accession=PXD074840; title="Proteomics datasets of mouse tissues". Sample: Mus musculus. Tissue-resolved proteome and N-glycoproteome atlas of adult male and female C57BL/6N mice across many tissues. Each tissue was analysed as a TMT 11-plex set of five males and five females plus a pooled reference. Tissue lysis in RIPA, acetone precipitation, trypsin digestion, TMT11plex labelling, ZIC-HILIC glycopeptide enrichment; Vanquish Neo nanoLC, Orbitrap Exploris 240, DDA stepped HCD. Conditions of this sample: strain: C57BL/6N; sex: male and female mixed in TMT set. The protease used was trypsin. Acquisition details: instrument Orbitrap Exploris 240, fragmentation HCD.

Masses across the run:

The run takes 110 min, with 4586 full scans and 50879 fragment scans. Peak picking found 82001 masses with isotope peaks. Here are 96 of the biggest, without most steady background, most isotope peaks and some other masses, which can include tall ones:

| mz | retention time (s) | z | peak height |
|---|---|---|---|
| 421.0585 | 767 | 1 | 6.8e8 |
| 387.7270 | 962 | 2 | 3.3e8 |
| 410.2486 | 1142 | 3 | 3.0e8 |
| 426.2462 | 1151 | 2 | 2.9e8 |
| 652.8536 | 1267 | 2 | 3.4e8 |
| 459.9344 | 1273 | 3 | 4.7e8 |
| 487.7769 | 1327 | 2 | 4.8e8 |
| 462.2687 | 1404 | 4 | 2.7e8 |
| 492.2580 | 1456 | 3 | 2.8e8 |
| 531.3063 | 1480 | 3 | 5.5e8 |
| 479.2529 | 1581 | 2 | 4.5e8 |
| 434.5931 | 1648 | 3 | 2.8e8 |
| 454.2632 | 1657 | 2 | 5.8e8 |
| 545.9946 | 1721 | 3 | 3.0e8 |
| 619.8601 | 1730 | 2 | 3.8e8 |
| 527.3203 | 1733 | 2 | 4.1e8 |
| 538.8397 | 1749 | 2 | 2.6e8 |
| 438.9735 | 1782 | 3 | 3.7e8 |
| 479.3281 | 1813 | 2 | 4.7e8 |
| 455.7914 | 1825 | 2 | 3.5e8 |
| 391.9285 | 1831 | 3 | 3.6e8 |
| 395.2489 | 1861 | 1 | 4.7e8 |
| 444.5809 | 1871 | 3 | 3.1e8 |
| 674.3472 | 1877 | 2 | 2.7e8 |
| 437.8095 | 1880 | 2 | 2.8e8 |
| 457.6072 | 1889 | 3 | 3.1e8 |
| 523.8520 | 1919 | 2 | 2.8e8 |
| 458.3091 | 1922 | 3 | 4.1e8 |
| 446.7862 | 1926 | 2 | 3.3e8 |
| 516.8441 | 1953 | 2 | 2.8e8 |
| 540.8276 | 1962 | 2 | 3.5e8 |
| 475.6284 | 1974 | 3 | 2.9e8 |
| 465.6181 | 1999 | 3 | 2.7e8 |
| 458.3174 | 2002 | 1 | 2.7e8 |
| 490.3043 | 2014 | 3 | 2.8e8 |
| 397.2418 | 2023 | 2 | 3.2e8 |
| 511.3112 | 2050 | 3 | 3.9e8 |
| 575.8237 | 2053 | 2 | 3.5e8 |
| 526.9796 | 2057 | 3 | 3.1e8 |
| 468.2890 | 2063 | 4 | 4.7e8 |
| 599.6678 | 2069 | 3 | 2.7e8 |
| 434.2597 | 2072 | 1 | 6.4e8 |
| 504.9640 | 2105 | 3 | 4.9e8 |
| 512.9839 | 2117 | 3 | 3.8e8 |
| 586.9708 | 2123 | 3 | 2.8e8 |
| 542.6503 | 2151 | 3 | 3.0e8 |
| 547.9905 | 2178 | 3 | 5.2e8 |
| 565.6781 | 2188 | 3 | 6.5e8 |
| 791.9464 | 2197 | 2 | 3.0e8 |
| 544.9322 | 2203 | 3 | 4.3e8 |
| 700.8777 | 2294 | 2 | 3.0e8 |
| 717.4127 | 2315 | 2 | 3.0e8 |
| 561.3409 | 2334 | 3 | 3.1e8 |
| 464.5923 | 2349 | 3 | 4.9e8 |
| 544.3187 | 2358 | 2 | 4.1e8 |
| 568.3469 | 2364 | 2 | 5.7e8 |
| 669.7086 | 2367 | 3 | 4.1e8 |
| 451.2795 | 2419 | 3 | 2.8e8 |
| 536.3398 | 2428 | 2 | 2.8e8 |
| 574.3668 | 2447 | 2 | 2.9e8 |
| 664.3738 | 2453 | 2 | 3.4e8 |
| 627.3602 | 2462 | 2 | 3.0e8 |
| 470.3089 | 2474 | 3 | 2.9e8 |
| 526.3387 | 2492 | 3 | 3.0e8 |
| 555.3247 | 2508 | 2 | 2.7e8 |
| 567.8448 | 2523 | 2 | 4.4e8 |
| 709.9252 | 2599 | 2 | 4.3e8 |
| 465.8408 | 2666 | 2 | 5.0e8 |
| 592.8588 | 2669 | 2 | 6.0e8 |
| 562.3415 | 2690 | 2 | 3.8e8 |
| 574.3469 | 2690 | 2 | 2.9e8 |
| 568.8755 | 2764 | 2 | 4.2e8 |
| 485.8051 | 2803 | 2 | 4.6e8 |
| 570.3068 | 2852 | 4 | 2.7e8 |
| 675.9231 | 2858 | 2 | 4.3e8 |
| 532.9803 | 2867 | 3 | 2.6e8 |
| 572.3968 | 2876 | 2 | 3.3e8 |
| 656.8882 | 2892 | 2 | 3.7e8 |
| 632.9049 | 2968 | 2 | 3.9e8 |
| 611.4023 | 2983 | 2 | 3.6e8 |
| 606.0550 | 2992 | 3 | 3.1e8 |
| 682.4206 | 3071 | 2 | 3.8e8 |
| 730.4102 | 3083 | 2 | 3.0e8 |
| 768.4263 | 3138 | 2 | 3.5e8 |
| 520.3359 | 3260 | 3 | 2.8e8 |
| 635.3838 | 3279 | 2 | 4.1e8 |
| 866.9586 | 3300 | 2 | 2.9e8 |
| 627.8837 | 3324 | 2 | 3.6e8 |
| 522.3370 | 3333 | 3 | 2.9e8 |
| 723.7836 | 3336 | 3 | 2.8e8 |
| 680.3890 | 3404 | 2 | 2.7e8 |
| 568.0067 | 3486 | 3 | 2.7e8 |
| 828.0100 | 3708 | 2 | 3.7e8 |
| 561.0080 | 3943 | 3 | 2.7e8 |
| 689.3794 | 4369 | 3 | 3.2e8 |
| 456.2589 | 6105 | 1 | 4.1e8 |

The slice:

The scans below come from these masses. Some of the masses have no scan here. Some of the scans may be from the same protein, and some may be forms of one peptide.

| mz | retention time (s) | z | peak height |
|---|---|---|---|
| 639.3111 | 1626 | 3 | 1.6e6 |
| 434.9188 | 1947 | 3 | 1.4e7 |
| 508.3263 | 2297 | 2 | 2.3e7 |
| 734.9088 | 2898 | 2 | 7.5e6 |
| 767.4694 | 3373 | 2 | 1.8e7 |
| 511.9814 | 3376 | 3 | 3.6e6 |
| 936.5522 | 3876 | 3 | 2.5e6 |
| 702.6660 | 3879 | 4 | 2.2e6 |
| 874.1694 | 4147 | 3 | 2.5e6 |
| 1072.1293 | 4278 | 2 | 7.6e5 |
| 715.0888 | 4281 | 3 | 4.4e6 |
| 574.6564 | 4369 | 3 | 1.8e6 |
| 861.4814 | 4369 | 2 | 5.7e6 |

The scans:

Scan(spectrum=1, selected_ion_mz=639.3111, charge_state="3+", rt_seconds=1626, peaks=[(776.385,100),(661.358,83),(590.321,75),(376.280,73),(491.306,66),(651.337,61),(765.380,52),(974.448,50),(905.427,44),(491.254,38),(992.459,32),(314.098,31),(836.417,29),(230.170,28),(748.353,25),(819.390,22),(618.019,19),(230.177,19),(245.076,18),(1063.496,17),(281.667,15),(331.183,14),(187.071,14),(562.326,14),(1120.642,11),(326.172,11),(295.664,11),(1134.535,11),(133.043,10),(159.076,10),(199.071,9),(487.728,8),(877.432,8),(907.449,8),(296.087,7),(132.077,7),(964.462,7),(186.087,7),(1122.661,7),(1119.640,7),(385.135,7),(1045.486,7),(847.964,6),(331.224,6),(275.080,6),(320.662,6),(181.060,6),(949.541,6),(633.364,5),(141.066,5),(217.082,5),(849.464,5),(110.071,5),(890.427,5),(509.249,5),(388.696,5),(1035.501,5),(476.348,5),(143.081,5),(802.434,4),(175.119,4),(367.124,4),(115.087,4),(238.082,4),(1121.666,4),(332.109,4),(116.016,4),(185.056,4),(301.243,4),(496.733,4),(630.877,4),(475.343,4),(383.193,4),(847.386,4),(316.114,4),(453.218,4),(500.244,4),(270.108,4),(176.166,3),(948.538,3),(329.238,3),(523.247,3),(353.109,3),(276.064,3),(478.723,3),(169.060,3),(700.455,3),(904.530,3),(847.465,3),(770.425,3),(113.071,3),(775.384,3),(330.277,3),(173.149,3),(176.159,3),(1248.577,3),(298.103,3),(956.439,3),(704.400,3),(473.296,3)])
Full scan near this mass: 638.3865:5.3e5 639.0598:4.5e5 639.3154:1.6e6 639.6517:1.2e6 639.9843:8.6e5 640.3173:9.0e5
Proposed peptides: none found

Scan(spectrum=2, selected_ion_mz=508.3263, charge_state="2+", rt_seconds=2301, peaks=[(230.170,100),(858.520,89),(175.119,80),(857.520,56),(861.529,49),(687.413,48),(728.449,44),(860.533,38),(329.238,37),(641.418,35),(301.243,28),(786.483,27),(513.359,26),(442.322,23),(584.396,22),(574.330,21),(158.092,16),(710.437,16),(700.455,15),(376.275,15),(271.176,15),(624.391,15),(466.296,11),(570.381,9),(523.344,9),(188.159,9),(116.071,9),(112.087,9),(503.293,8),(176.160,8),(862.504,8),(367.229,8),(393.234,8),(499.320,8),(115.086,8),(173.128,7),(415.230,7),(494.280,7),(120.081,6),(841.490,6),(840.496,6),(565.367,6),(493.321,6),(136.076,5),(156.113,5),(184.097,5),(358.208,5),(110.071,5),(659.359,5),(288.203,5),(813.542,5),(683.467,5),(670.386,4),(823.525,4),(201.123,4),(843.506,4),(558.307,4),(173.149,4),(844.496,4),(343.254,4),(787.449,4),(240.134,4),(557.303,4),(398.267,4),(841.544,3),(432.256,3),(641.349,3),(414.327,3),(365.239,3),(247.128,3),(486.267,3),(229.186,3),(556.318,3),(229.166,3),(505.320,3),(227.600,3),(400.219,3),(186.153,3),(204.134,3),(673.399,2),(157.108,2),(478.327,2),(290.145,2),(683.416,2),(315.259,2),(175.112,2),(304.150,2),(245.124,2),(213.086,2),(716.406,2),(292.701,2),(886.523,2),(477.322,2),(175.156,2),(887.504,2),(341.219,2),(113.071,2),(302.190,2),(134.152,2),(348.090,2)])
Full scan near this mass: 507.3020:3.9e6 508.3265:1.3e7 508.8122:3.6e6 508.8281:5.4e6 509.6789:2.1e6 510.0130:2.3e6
Proposed peptides: {"[+229.1629]-VLAAGSLR": 0.99}
Annotation: 230.170 = cleaved tag; 175.119 = y1; 687.413 = y7; 728.449 = b6; 329.238 = b1; 641.418 = b5; 301.243 = a1; 513.359 = b3; 442.322 = b2; 584.396 = b4; 574.330 = y6; 158.092 = y1-NH3; 710.437 = b6-H2O; 700.455 = a6; 271.176 = y2-NH3; 112.087 = imm(R-NH3); 503.293 = y5; 499.320 = prec-H2O++; 173.128 = int SL-CO; 415.230 = y4-NH3; 358.208 = y3-NH3; 288.203 = y2; 670.386 = y7-NH3; 823.525 = b7-H2O; 201.123 = int SL; 557.303 = y6-NH3; 432.256 = y4; 414.327 = a2; 486.267 = y5-NH3; 556.318 = y6-H2O; 157.108 = y1-H2O

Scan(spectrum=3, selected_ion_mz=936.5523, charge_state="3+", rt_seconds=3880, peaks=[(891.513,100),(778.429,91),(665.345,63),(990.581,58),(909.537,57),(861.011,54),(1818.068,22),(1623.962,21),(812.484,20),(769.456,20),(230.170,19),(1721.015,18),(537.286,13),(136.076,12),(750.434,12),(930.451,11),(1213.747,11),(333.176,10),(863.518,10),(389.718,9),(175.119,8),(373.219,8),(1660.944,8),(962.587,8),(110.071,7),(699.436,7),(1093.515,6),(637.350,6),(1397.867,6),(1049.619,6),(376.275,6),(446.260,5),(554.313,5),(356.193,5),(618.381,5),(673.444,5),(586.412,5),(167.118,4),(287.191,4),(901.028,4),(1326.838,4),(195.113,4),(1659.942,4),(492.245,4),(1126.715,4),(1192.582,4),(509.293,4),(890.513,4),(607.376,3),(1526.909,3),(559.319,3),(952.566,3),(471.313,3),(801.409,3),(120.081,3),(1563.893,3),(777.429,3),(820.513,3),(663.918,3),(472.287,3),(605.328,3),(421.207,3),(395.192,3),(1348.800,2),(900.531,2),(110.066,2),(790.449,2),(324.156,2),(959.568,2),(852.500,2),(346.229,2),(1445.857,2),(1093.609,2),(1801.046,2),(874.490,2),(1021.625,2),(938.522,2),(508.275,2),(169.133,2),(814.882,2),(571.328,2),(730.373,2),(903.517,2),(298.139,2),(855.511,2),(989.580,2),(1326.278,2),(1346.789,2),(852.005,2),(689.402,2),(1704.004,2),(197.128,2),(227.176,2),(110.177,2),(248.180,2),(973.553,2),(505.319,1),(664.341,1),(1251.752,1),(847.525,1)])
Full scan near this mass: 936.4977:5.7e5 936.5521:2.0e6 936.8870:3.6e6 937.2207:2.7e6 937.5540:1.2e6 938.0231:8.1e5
Proposed peptides: {"[+229.1629]-GSYQLLVPPPEALSK[+229.1629]PLSVPTR": 0.99}
Annotation: 891.513 = b6; 778.429 = b5; 665.345 = b4; 990.581 = b7; 909.537 = y15++; 861.011 = y14++; 1818.068 = y15; 1623.962 = y13; 812.484 = y13++; 769.456 = y7; 230.170 = cleaved tag; 1721.015 = y14; 537.286 = b3; 136.076 = imm(Y); 750.434 = a5; 1213.747 = y9; 863.518 = a6; 175.119 = y1; 373.219 = y3; 962.587 = a7; 699.436 = y11++; 637.350 = a4; 1397.867 = y11; 356.193 = y3-NH3; 167.118 = int PP-CO; 287.191 = b1; 901.028 = y15-NH3++; 1326.838 = y10; 195.113 = int PP; 492.245 = int SYQL; 1126.715 = y8; 509.293 = a3; 607.376 = y9++; 1526.909 = y12; 559.319 = y5; 663.918 = y10++; 472.287 = y4; 605.328 = int PPPEAL; 421.207 = int PPPE; 395.192 = int PPEA; 900.531 = y15-H2O++; 324.156 = int PPE; 852.500 = y14-NH3++; 346.229 = a2; 1801.046 = y15-NH3; 874.490 = b6-NH3; 508.275 = int PPEAL; 169.133 = int VP-CO; 298.139 = int PEA; 855.511 = int PEALSK[+229.1629]; 852.005 = y14-H2O++; 197.128 = int VP; 227.176 = int LL; 973.553 = b7-NH3

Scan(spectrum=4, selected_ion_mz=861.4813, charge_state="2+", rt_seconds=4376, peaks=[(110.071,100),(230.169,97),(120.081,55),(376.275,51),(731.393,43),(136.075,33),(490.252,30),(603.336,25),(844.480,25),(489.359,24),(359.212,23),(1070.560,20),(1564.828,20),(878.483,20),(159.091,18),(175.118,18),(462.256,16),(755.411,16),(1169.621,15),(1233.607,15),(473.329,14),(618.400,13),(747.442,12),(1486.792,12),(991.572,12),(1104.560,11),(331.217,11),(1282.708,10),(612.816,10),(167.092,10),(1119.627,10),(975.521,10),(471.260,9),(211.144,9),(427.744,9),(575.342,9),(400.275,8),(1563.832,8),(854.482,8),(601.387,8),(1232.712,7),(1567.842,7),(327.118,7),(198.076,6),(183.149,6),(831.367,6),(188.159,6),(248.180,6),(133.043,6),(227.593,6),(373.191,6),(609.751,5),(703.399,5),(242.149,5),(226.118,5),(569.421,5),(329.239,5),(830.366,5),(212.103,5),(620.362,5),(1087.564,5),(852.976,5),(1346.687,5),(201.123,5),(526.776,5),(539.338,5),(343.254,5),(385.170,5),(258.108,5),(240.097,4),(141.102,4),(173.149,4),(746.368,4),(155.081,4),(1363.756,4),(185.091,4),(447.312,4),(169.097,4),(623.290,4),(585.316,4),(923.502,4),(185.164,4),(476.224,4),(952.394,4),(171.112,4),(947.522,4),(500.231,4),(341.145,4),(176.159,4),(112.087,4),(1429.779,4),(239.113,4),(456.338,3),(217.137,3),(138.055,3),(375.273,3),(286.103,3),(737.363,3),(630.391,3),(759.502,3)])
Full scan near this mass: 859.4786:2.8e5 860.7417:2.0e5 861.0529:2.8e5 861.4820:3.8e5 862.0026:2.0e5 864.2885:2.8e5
Proposed peptides: {"[+229.1629]-EMLQIMEEIK[+229.1629]": 0.99}
Annotation: 230.169 = cleaved tag; 376.275 = y1; 731.393 = b4; 490.252 = b2; 603.336 = b3; 844.480 = b5; 489.359 = y2; 359.212 = b1; 878.483 = y5; 462.256 = a2; 1233.607 = b8; 618.400 = y3; 747.442 = y4; 991.572 = y6; 1104.560 = b7; 331.217 = a1; 1119.627 = y7; 975.521 = b6; 575.342 = a3; 1232.712 = y8; 373.191 = int MLQ; 703.399 = a4; 852.976 = prec-NH3++; 1346.687 = b9; 1363.756 = y9; 947.522 = a6

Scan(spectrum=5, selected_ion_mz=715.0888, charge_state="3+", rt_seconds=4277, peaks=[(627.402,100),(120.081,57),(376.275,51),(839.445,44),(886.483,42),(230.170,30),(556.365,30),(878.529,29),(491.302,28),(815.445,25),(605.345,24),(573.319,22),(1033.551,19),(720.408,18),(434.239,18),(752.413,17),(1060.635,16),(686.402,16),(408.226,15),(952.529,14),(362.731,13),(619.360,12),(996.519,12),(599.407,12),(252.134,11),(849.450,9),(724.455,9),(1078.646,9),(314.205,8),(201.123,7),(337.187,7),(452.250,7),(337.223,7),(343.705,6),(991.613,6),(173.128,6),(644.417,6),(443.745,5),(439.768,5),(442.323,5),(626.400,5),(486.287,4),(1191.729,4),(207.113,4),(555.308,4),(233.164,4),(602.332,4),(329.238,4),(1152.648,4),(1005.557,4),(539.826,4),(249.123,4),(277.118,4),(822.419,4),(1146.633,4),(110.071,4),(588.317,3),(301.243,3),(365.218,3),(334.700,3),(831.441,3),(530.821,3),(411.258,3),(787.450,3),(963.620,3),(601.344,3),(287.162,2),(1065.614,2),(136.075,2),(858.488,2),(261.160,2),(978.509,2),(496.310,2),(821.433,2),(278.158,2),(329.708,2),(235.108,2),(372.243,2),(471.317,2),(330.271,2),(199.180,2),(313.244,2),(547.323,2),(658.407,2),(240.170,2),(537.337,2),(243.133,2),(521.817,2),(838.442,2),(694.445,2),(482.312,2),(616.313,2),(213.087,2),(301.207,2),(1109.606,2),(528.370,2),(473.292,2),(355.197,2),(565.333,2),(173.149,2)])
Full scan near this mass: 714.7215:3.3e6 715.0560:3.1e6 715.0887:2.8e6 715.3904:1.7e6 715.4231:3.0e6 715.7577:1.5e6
Proposed peptides: {"[+229.1629]-VLNAPPGISLISFNDK[+229.1629]": 0.99}
Annotation: 627.402 = b4; 120.081 = imm(F); 376.275 = y1; 839.445 = y5; 230.170 = cleaved tag; 556.365 = b3; 878.529 = b7; 491.302 = y2; 605.345 = y3; 752.413 = y4; 1060.635 = b9-H2O; 952.529 = y6; 599.407 = a4; 252.134 = int PPG; 724.455 = b5; 1078.646 = b9; 314.205 = int ISL; 201.123 = int IS; 452.250 = int PPGIS; 991.613 = b8; 173.128 = int IS-CO; 442.323 = b2; 1191.729 = b10; 207.113 = int SF-CO; 329.238 = b1; 1152.648 = y8; 822.419 = y5-NH3; 588.317 = y3-NH3; 301.243 = a1; 365.218 = int PPGI; 963.620 = a8; 1065.614 = y7; 821.433 = y5-H2O; 235.108 = int SF; 528.370 = a3; 473.292 = y2-H2O; 355.197 = int PGIS; 565.333 = int PPGISL
Probable second peptide in the scan: [+229.1629]-AANSLEAFIFETQDK[+229.1629] (3+, m/z 714.72): 372.243 = b2; 486.287 = b3; 573.319 = b4; 619.360 = y3; 686.402 = b5; 720.408 = y4; 815.445 = b6; 849.450 = y5; 886.483 = b7; 996.519 = y6; 1033.551 = b8; 1109.606 = y7; 1146.633 = b9

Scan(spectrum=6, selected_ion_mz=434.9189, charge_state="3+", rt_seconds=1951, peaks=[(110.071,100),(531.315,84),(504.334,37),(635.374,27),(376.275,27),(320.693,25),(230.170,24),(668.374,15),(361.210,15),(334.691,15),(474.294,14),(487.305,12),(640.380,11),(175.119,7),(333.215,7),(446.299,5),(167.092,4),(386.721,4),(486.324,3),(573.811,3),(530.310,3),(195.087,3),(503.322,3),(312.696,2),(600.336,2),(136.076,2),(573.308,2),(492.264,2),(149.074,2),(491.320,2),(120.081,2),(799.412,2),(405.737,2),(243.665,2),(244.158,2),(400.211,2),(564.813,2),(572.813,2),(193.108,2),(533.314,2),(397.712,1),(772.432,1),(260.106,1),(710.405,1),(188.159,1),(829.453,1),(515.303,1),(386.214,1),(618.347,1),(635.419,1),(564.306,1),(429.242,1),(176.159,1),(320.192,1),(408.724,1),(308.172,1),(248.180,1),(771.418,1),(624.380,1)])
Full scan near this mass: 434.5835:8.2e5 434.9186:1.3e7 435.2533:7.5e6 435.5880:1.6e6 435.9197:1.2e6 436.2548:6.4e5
Proposed peptides: {"[+229.1629]-MIGHMQK[+229.1629]": 0.99}
Annotation: 110.071 = imm(H); 531.315 = b3; 504.334 = y2; 635.374 = y3; 376.275 = y1; 230.170 = cleaved tag; 668.374 = b4; 361.210 = b1; 334.691 = b4++; 474.294 = b2; 487.305 = y2-NH3; 640.380 = a4; 333.215 = a1; 446.299 = a2; 167.092 = int GH-CO; 386.721 = y4++; 486.324 = y2-H2O; 195.087 = int GH; 503.322 = a3; 799.412 = b5; 244.158 = y2-NH3++; 400.211 = b5++; 772.432 = y4; 260.106 = int MQ; 829.453 = y5; 618.347 = y3-NH3; 429.242 = prec-NH3+++; 308.172 = int IGH; 771.418 = a5

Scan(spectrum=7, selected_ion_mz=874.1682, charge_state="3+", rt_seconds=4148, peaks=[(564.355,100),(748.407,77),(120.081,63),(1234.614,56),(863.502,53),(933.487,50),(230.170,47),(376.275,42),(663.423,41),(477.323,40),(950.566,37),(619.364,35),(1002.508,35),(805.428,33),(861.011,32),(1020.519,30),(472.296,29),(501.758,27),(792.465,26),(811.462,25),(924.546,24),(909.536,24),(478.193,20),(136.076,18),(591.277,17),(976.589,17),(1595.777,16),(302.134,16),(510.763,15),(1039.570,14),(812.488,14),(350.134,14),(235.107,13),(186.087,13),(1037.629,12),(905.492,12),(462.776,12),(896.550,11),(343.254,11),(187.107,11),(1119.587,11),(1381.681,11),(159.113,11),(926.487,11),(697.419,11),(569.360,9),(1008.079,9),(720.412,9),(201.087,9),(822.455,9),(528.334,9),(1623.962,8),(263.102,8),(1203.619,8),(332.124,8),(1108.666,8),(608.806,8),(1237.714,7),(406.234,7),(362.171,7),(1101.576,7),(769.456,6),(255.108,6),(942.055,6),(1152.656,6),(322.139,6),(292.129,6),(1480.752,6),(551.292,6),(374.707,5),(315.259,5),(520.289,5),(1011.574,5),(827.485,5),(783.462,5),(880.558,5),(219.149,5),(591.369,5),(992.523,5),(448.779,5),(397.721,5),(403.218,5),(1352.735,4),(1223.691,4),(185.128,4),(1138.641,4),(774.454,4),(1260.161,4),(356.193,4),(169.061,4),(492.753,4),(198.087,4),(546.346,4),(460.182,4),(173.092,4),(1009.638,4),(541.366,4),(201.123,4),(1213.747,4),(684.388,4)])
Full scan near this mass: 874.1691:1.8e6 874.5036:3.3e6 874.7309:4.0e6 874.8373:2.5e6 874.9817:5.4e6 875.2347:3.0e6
Against scan 3, the neutral mass is about 187.15 Da lighter. The peaks in common include scan 3's y7, y9, y13, y13++, y14++ and y15++. Shifted by that mass: that scan's b3 to 350.134, b4 to 478.193, b5 to 591.277.
Proposed peptides: {"[+42.0106]-GSYQLLVPPPEALSK[+229.1629]PLSVPTR": 0.90}
Annotation: 230.170 = cleaved tag; 950.566 = y16-NH3++; 861.011 = y14++; 909.536 = y15++; 478.193 = b4; 136.076 = imm(Y); 591.277 = b5; 812.488 = y13++; 350.134 = b3; 1623.962 = y13; 332.124 = b3-H2O; 769.456 = y7; 322.139 = a3; 1223.691 = b21++; 356.193 = y3-NH3; 169.061 = b2-H2O; 460.182 = b4-H2O; 1213.747 = y9
Probable second peptide in the scan: [+229.1629]-IEFEGQSVDFVDPNK[+229.1629]QNLIAEVSTK[+229.1629] (4+, m/z 874.48): 376.275 = y1; 472.296 = b2; 477.323 = y2; 564.355 = y3; 619.364 = b3; 663.423 = y4; 748.407 = b4; 792.465 = y5; 805.428 = b5; 863.502 = y6; 933.487 = b6; 976.589 = y7; 1020.519 = b7; 1119.587 = b8; 1234.614 = b9; 1381.681 = b10; 1480.752 = b11; 1595.777 = b12

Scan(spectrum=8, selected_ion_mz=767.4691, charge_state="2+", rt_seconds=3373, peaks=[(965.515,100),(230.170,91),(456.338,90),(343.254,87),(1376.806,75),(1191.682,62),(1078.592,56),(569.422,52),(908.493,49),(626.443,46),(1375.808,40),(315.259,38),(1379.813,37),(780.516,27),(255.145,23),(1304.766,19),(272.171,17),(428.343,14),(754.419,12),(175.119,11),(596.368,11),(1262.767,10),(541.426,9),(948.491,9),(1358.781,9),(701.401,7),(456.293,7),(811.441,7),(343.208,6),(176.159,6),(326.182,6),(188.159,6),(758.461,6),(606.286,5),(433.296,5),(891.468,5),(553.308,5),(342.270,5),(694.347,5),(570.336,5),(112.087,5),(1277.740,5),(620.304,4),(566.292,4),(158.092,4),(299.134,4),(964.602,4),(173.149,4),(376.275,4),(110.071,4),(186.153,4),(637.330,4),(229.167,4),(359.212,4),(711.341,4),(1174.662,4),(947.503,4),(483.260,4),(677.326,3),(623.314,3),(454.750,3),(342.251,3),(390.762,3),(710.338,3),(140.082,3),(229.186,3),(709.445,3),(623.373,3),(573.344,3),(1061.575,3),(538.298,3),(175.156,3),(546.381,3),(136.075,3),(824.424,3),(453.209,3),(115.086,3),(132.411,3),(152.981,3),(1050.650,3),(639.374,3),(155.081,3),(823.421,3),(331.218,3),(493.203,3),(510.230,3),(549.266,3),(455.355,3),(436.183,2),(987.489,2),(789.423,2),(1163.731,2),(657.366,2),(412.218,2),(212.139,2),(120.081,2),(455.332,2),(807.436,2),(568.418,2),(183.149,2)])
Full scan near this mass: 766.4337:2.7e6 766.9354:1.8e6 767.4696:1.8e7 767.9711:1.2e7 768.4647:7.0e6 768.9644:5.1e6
Proposed peptides: {"[+229.1629]-LLLGPGPSNLAPR": 0.99}
Annotation: 965.515 = y10; 230.170 = cleaved tag; 456.338 = b2; 343.254 = b1; 1191.682 = y12; 1078.592 = y11; 569.422 = b3; 908.493 = y9; 626.443 = b4; 315.259 = a1; 780.516 = b6; 255.145 = y2-NH3; 272.171 = y2; 428.343 = a2; 754.419 = y7; 175.119 = y1; 1262.767 = b11; 541.426 = a3; 948.491 = y10-NH3; 456.293 = y4; 811.441 = y8; 343.208 = y3; 326.182 = y3-NH3; 758.461 = prec-H2O++; 891.468 = y9-NH3; 553.308 = y5-NH3; 570.336 = y5; 112.087 = imm(R-NH3); 566.292 = int PGPSNL; 158.092 = y1-NH3; 299.134 = int PSN; 964.602 = b8; 1174.662 = y12-NH3; 947.503 = y10-H2O; 483.260 = y10++; 454.750 = y9++; 1061.575 = y11-NH3; 453.209 = int PGPSN; 155.081 = int GP; 657.366 = y6; 412.218 = int PSNL
Probable second peptide in the scan: [+229.1629]-EYGMIYLGK[+229.1629] (2+, m/z 766.43): 376.275 = y1; 433.296 = y2; 546.381 = y3; 709.445 = y4; 710.338 = b4; 823.421 = b5

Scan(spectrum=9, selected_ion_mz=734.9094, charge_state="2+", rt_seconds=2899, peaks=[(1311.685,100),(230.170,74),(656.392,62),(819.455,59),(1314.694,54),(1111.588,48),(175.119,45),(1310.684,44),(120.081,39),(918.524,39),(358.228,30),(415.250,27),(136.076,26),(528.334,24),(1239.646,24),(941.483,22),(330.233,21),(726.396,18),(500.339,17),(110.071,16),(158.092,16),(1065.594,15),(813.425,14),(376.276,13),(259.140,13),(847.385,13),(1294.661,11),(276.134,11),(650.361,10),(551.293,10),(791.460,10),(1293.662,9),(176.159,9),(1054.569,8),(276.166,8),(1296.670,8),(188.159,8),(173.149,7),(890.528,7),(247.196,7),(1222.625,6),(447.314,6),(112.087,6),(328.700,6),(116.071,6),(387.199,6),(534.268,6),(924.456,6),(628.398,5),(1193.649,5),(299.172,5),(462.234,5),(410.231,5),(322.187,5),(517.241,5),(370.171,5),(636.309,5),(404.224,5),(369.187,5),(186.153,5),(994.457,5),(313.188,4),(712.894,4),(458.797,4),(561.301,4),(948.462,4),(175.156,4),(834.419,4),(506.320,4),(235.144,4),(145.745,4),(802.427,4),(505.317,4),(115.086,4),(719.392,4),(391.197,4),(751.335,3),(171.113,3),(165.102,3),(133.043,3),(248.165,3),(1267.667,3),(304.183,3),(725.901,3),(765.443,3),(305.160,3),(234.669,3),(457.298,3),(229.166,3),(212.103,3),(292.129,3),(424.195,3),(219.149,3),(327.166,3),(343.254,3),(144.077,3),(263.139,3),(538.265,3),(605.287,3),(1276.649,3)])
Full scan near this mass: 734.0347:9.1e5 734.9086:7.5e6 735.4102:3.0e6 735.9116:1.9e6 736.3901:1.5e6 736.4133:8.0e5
Proposed peptides: {"[+229.1629]-QGIQYVFQTR": 0.99}
Annotation: 230.170 = cleaved tag; 656.392 = b4; 819.455 = b5; 1111.588 = y9; 175.119 = y1; 120.081 = imm(F); 918.524 = b6; 358.228 = b1; 415.250 = b2; 136.076 = imm(Y); 528.334 = b3; 941.483 = y7; 330.233 = a1; 726.396 = prec-NH3++; 500.339 = a3; 158.092 = y1-NH3; 1065.594 = b7; 813.425 = y6; 259.140 = y2-NH3; 276.134 = int FQ; 650.361 = y5; 551.293 = y4; 791.460 = a5; 1054.569 = y8; 276.166 = y2; 890.528 = a6; 112.087 = imm(R-NH3); 387.199 = y3-NH3; 534.268 = y4-NH3; 924.456 = y7-NH3; 628.398 = a4; 1193.649 = b8; 299.172 = int GIQ; 462.234 = int GIQY; 404.224 = y3; 235.144 = int YV-CO; 802.427 = b5-NH3; 391.197 = int QYV; 171.113 = int GI; 725.901 = prec-H2O++; 292.129 = int QY; 263.139 = int YV; 538.265 = int QYVF

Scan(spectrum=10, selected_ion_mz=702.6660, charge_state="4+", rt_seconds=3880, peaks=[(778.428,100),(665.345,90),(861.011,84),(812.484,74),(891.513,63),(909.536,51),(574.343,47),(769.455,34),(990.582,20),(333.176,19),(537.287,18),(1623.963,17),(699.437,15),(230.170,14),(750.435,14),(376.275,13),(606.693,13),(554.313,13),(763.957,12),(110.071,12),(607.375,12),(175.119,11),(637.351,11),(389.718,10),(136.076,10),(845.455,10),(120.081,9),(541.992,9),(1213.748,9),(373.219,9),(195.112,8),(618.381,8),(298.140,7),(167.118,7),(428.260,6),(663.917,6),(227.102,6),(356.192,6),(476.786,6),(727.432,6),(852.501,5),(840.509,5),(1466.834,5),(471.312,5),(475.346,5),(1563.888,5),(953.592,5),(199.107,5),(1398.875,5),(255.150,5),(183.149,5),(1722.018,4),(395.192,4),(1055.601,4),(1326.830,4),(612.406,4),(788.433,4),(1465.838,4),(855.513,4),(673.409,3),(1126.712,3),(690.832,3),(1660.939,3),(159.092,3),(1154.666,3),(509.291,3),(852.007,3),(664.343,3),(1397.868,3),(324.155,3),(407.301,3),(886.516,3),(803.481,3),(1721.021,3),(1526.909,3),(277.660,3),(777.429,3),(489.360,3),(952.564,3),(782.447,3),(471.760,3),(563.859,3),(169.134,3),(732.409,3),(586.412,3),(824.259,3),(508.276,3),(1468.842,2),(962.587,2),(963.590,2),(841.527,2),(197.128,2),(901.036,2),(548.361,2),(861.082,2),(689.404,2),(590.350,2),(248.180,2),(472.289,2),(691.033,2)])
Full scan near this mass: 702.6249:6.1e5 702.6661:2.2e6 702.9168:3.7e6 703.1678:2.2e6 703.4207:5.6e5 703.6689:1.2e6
Same neutral mass as scan 3, at another charge and at about the same time. Shared peaks include that scan's y11, y11++, y12, y13, y13++, y14, y14++ and y15++.
Proposed peptides: {"[+229.1629]-GSYQLLVPPPEALSK[+229.1629]PLSVPTR": 0.99}
Annotation: 778.428 = b5; 665.345 = b4; 861.011 = y14++; 812.484 = y13++; 891.513 = b6; 909.536 = y15++; 574.343 = y14+++; 769.455 = y7; 990.582 = b7; 537.287 = b3; 1623.963 = y13; 699.437 = y11++; 230.170 = cleaved tag; 750.435 = a5; 606.693 = y15+++; 763.957 = y12++; 607.375 = y9++; 175.119 = y1; 637.351 = a4; 136.076 = imm(Y); 541.992 = y13+++; 1213.748 = y9; 373.219 = y3; 195.112 = int PP; 298.140 = int PEA; 167.118 = int PP-CO; 663.917 = y10++; 227.102 = int PE; 356.192 = y3-NH3; 852.501 = y14-NH3++; 199.107 = int PT; 1398.875 = y11 iso1; 1722.018 = y14 iso1; 395.192 = int PPEA; 1326.830 = y10; 855.513 = int PEALSK[+229.1629]; 1126.712 = y8; 509.291 = a3; 852.007 = y14-H2O++; 1397.868 = y11; 324.155 = int PPE; 803.481 = y13-H2O++; 1721.021 = y14; 1526.909 = y12; 563.859 = y8++; 169.134 = int VP-CO; 508.276 = int PPEAL; 962.587 = a7; 963.590 = a7 iso1; 197.128 = int VP; 472.289 = y4

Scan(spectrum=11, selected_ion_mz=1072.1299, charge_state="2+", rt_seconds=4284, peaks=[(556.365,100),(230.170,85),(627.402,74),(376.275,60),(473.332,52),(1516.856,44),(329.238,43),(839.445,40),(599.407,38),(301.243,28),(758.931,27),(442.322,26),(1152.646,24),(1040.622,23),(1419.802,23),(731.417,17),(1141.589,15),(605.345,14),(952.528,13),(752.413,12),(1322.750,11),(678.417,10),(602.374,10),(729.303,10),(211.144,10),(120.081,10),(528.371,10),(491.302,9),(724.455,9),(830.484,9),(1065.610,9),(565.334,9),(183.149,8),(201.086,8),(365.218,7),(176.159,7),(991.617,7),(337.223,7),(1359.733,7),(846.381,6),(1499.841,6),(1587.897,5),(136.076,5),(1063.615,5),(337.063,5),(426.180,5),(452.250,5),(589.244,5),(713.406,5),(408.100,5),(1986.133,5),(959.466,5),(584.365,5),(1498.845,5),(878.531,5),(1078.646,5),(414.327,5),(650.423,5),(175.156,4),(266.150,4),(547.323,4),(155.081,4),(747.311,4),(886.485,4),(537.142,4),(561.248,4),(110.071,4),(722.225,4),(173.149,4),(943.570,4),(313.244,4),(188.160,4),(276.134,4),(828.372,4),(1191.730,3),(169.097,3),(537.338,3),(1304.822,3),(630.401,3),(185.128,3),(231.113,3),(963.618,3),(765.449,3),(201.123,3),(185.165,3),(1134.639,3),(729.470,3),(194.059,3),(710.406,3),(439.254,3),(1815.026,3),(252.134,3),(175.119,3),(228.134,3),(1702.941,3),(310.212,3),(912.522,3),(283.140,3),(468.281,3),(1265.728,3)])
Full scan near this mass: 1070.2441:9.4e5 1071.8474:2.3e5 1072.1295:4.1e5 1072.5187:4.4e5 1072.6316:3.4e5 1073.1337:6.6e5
The same neutral mass as scan 5, in a different charge state and at about the same time. Shared peaks include that scan's y1, y2, y3, y4, y5, y6, y7 and y8.
Proposed peptides: {"[+229.1629]-VLNAPPGISLISFNDK[+229.1629]": 0.99}
Annotation: 556.365 = b3; 230.170 = cleaved tag; 627.402 = b4; 376.275 = y1; 1516.856 = y12; 329.238 = b1; 839.445 = y5; 599.407 = a4; 301.243 = a1; 758.931 = y12++; 442.322 = b2; 1152.646 = y8; 1419.802 = y11; 605.345 = y3; 952.528 = y6; 752.413 = y4; 1322.750 = y10; 120.081 = imm(F); 528.371 = a3; 491.302 = y2; 724.455 = b5; 1065.610 = y7; 565.334 = int PPGISL; 365.218 = int PPGI; 991.617 = b8; 1499.841 = y12-NH3; 1587.897 = y13; 1063.615 = prec-NH3++; 452.250 = int PPGIS; 1498.845 = y12-H2O; 878.531 = b7; 1078.646 = b9; 414.327 = a2; 266.150 = int APP; 155.081 = int PG; 1191.730 = b10; 169.097 = int AP; 1304.822 = b11; 963.618 = a8; 201.123 = int IS; 1134.639 = y8-H2O; 710.406 = y11++; 1815.026 = y15; 252.134 = int PPG; 228.134 = int LN; 283.140 = int NAP; 468.281 = int PGISL; 1265.728 = y9

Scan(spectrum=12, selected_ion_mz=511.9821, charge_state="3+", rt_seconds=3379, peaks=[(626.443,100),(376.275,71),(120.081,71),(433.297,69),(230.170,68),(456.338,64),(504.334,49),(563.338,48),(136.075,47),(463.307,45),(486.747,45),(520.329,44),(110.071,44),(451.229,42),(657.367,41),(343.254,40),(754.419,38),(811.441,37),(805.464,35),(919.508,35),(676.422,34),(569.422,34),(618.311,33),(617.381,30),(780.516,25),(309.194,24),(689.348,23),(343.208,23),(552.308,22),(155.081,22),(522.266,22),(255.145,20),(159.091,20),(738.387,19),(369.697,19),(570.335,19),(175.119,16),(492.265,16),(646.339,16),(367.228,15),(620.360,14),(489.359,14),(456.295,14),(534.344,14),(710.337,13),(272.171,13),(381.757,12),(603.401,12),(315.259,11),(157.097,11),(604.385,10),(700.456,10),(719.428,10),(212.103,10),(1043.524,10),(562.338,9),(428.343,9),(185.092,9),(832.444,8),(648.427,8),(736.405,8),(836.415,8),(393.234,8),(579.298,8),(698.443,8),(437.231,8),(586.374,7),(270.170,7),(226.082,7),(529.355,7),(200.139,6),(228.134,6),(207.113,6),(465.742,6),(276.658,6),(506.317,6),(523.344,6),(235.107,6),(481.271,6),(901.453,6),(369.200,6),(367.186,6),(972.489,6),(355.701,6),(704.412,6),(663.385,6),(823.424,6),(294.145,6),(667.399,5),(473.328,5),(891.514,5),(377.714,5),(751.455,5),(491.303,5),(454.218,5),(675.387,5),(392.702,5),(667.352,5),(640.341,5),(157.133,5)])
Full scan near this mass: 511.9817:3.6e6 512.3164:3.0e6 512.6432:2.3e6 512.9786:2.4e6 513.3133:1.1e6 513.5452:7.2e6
The same neutral mass as scan 8, in a different charge state and at about the same time. The peaks in common include scan 8's y1, y2, y3, y4, y5, y6, y7 and y8.
Proposed peptides: {"[+229.1629]-LLLGPGPSNLAPR": 0.99}
Annotation: 626.443 = b4; 230.170 = cleaved tag; 456.338 = b2; 657.367 = y6; 343.254 = b1; 754.419 = y7; 811.441 = y8; 569.422 = b3; 780.516 = b6; 343.208 = y3; 255.145 = y2-NH3; 570.335 = y5; 175.119 = y1; 456.295 = y4; 272.171 = y2; 315.259 = a1; 212.103 = int GPG; 428.343 = a2; 736.405 = y7-H2O; 369.200 = y7-NH3++; 377.714 = y7++; 640.341 = y6-NH3

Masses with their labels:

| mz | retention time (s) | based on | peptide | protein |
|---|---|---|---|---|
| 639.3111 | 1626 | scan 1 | no label | - |
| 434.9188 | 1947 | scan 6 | [+229.1629]-MIGHMQK[+229.1629] | Agxt |
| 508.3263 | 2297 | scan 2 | [+229.1629]-VLAAGSLR | Agxt |
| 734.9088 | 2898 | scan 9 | [+229.1629]-QGIQYVFQTR | Agxt |
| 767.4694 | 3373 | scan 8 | [+229.1629]-LLLGPGPSNLAPR | Agxt |
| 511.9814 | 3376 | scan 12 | [+229.1629]-LLLGPGPSNLAPR | Agxt |
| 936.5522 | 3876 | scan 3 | [+229.1629]-GSYQLLVPPPEALSK[+229.1629]PLSVPTR | Agxt |
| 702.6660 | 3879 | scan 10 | [+229.1629]-GSYQLLVPPPEALSK[+229.1629]PLSVPTR | Agxt |
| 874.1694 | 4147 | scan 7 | [+42.0106]-GSYQLLVPPPEALSK[+229.1629]PLSVPTR | Agxt |
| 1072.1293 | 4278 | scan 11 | [+229.1629]-VLNAPPGISLISFNDK[+229.1629] | Agxt |
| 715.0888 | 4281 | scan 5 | [+229.1629]-VLNAPPGISLISFNDK[+229.1629] | Agxt |
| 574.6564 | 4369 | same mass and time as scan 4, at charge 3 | [+229.1629]-EMLQIMEEIK[+229.1629] | Agxt |
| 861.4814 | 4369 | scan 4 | [+229.1629]-EMLQIMEEIK[+229.1629] | Agxt |

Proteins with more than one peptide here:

- Scans 2, 3, 4, 5, 6, 7, 8, 9, 10, 11 and 12: 7 peptides of Alanine--glyoxylate aminotransferase (Agxt, O35423). These scans cover residues 24-93 and 232-247 of its 414 residues.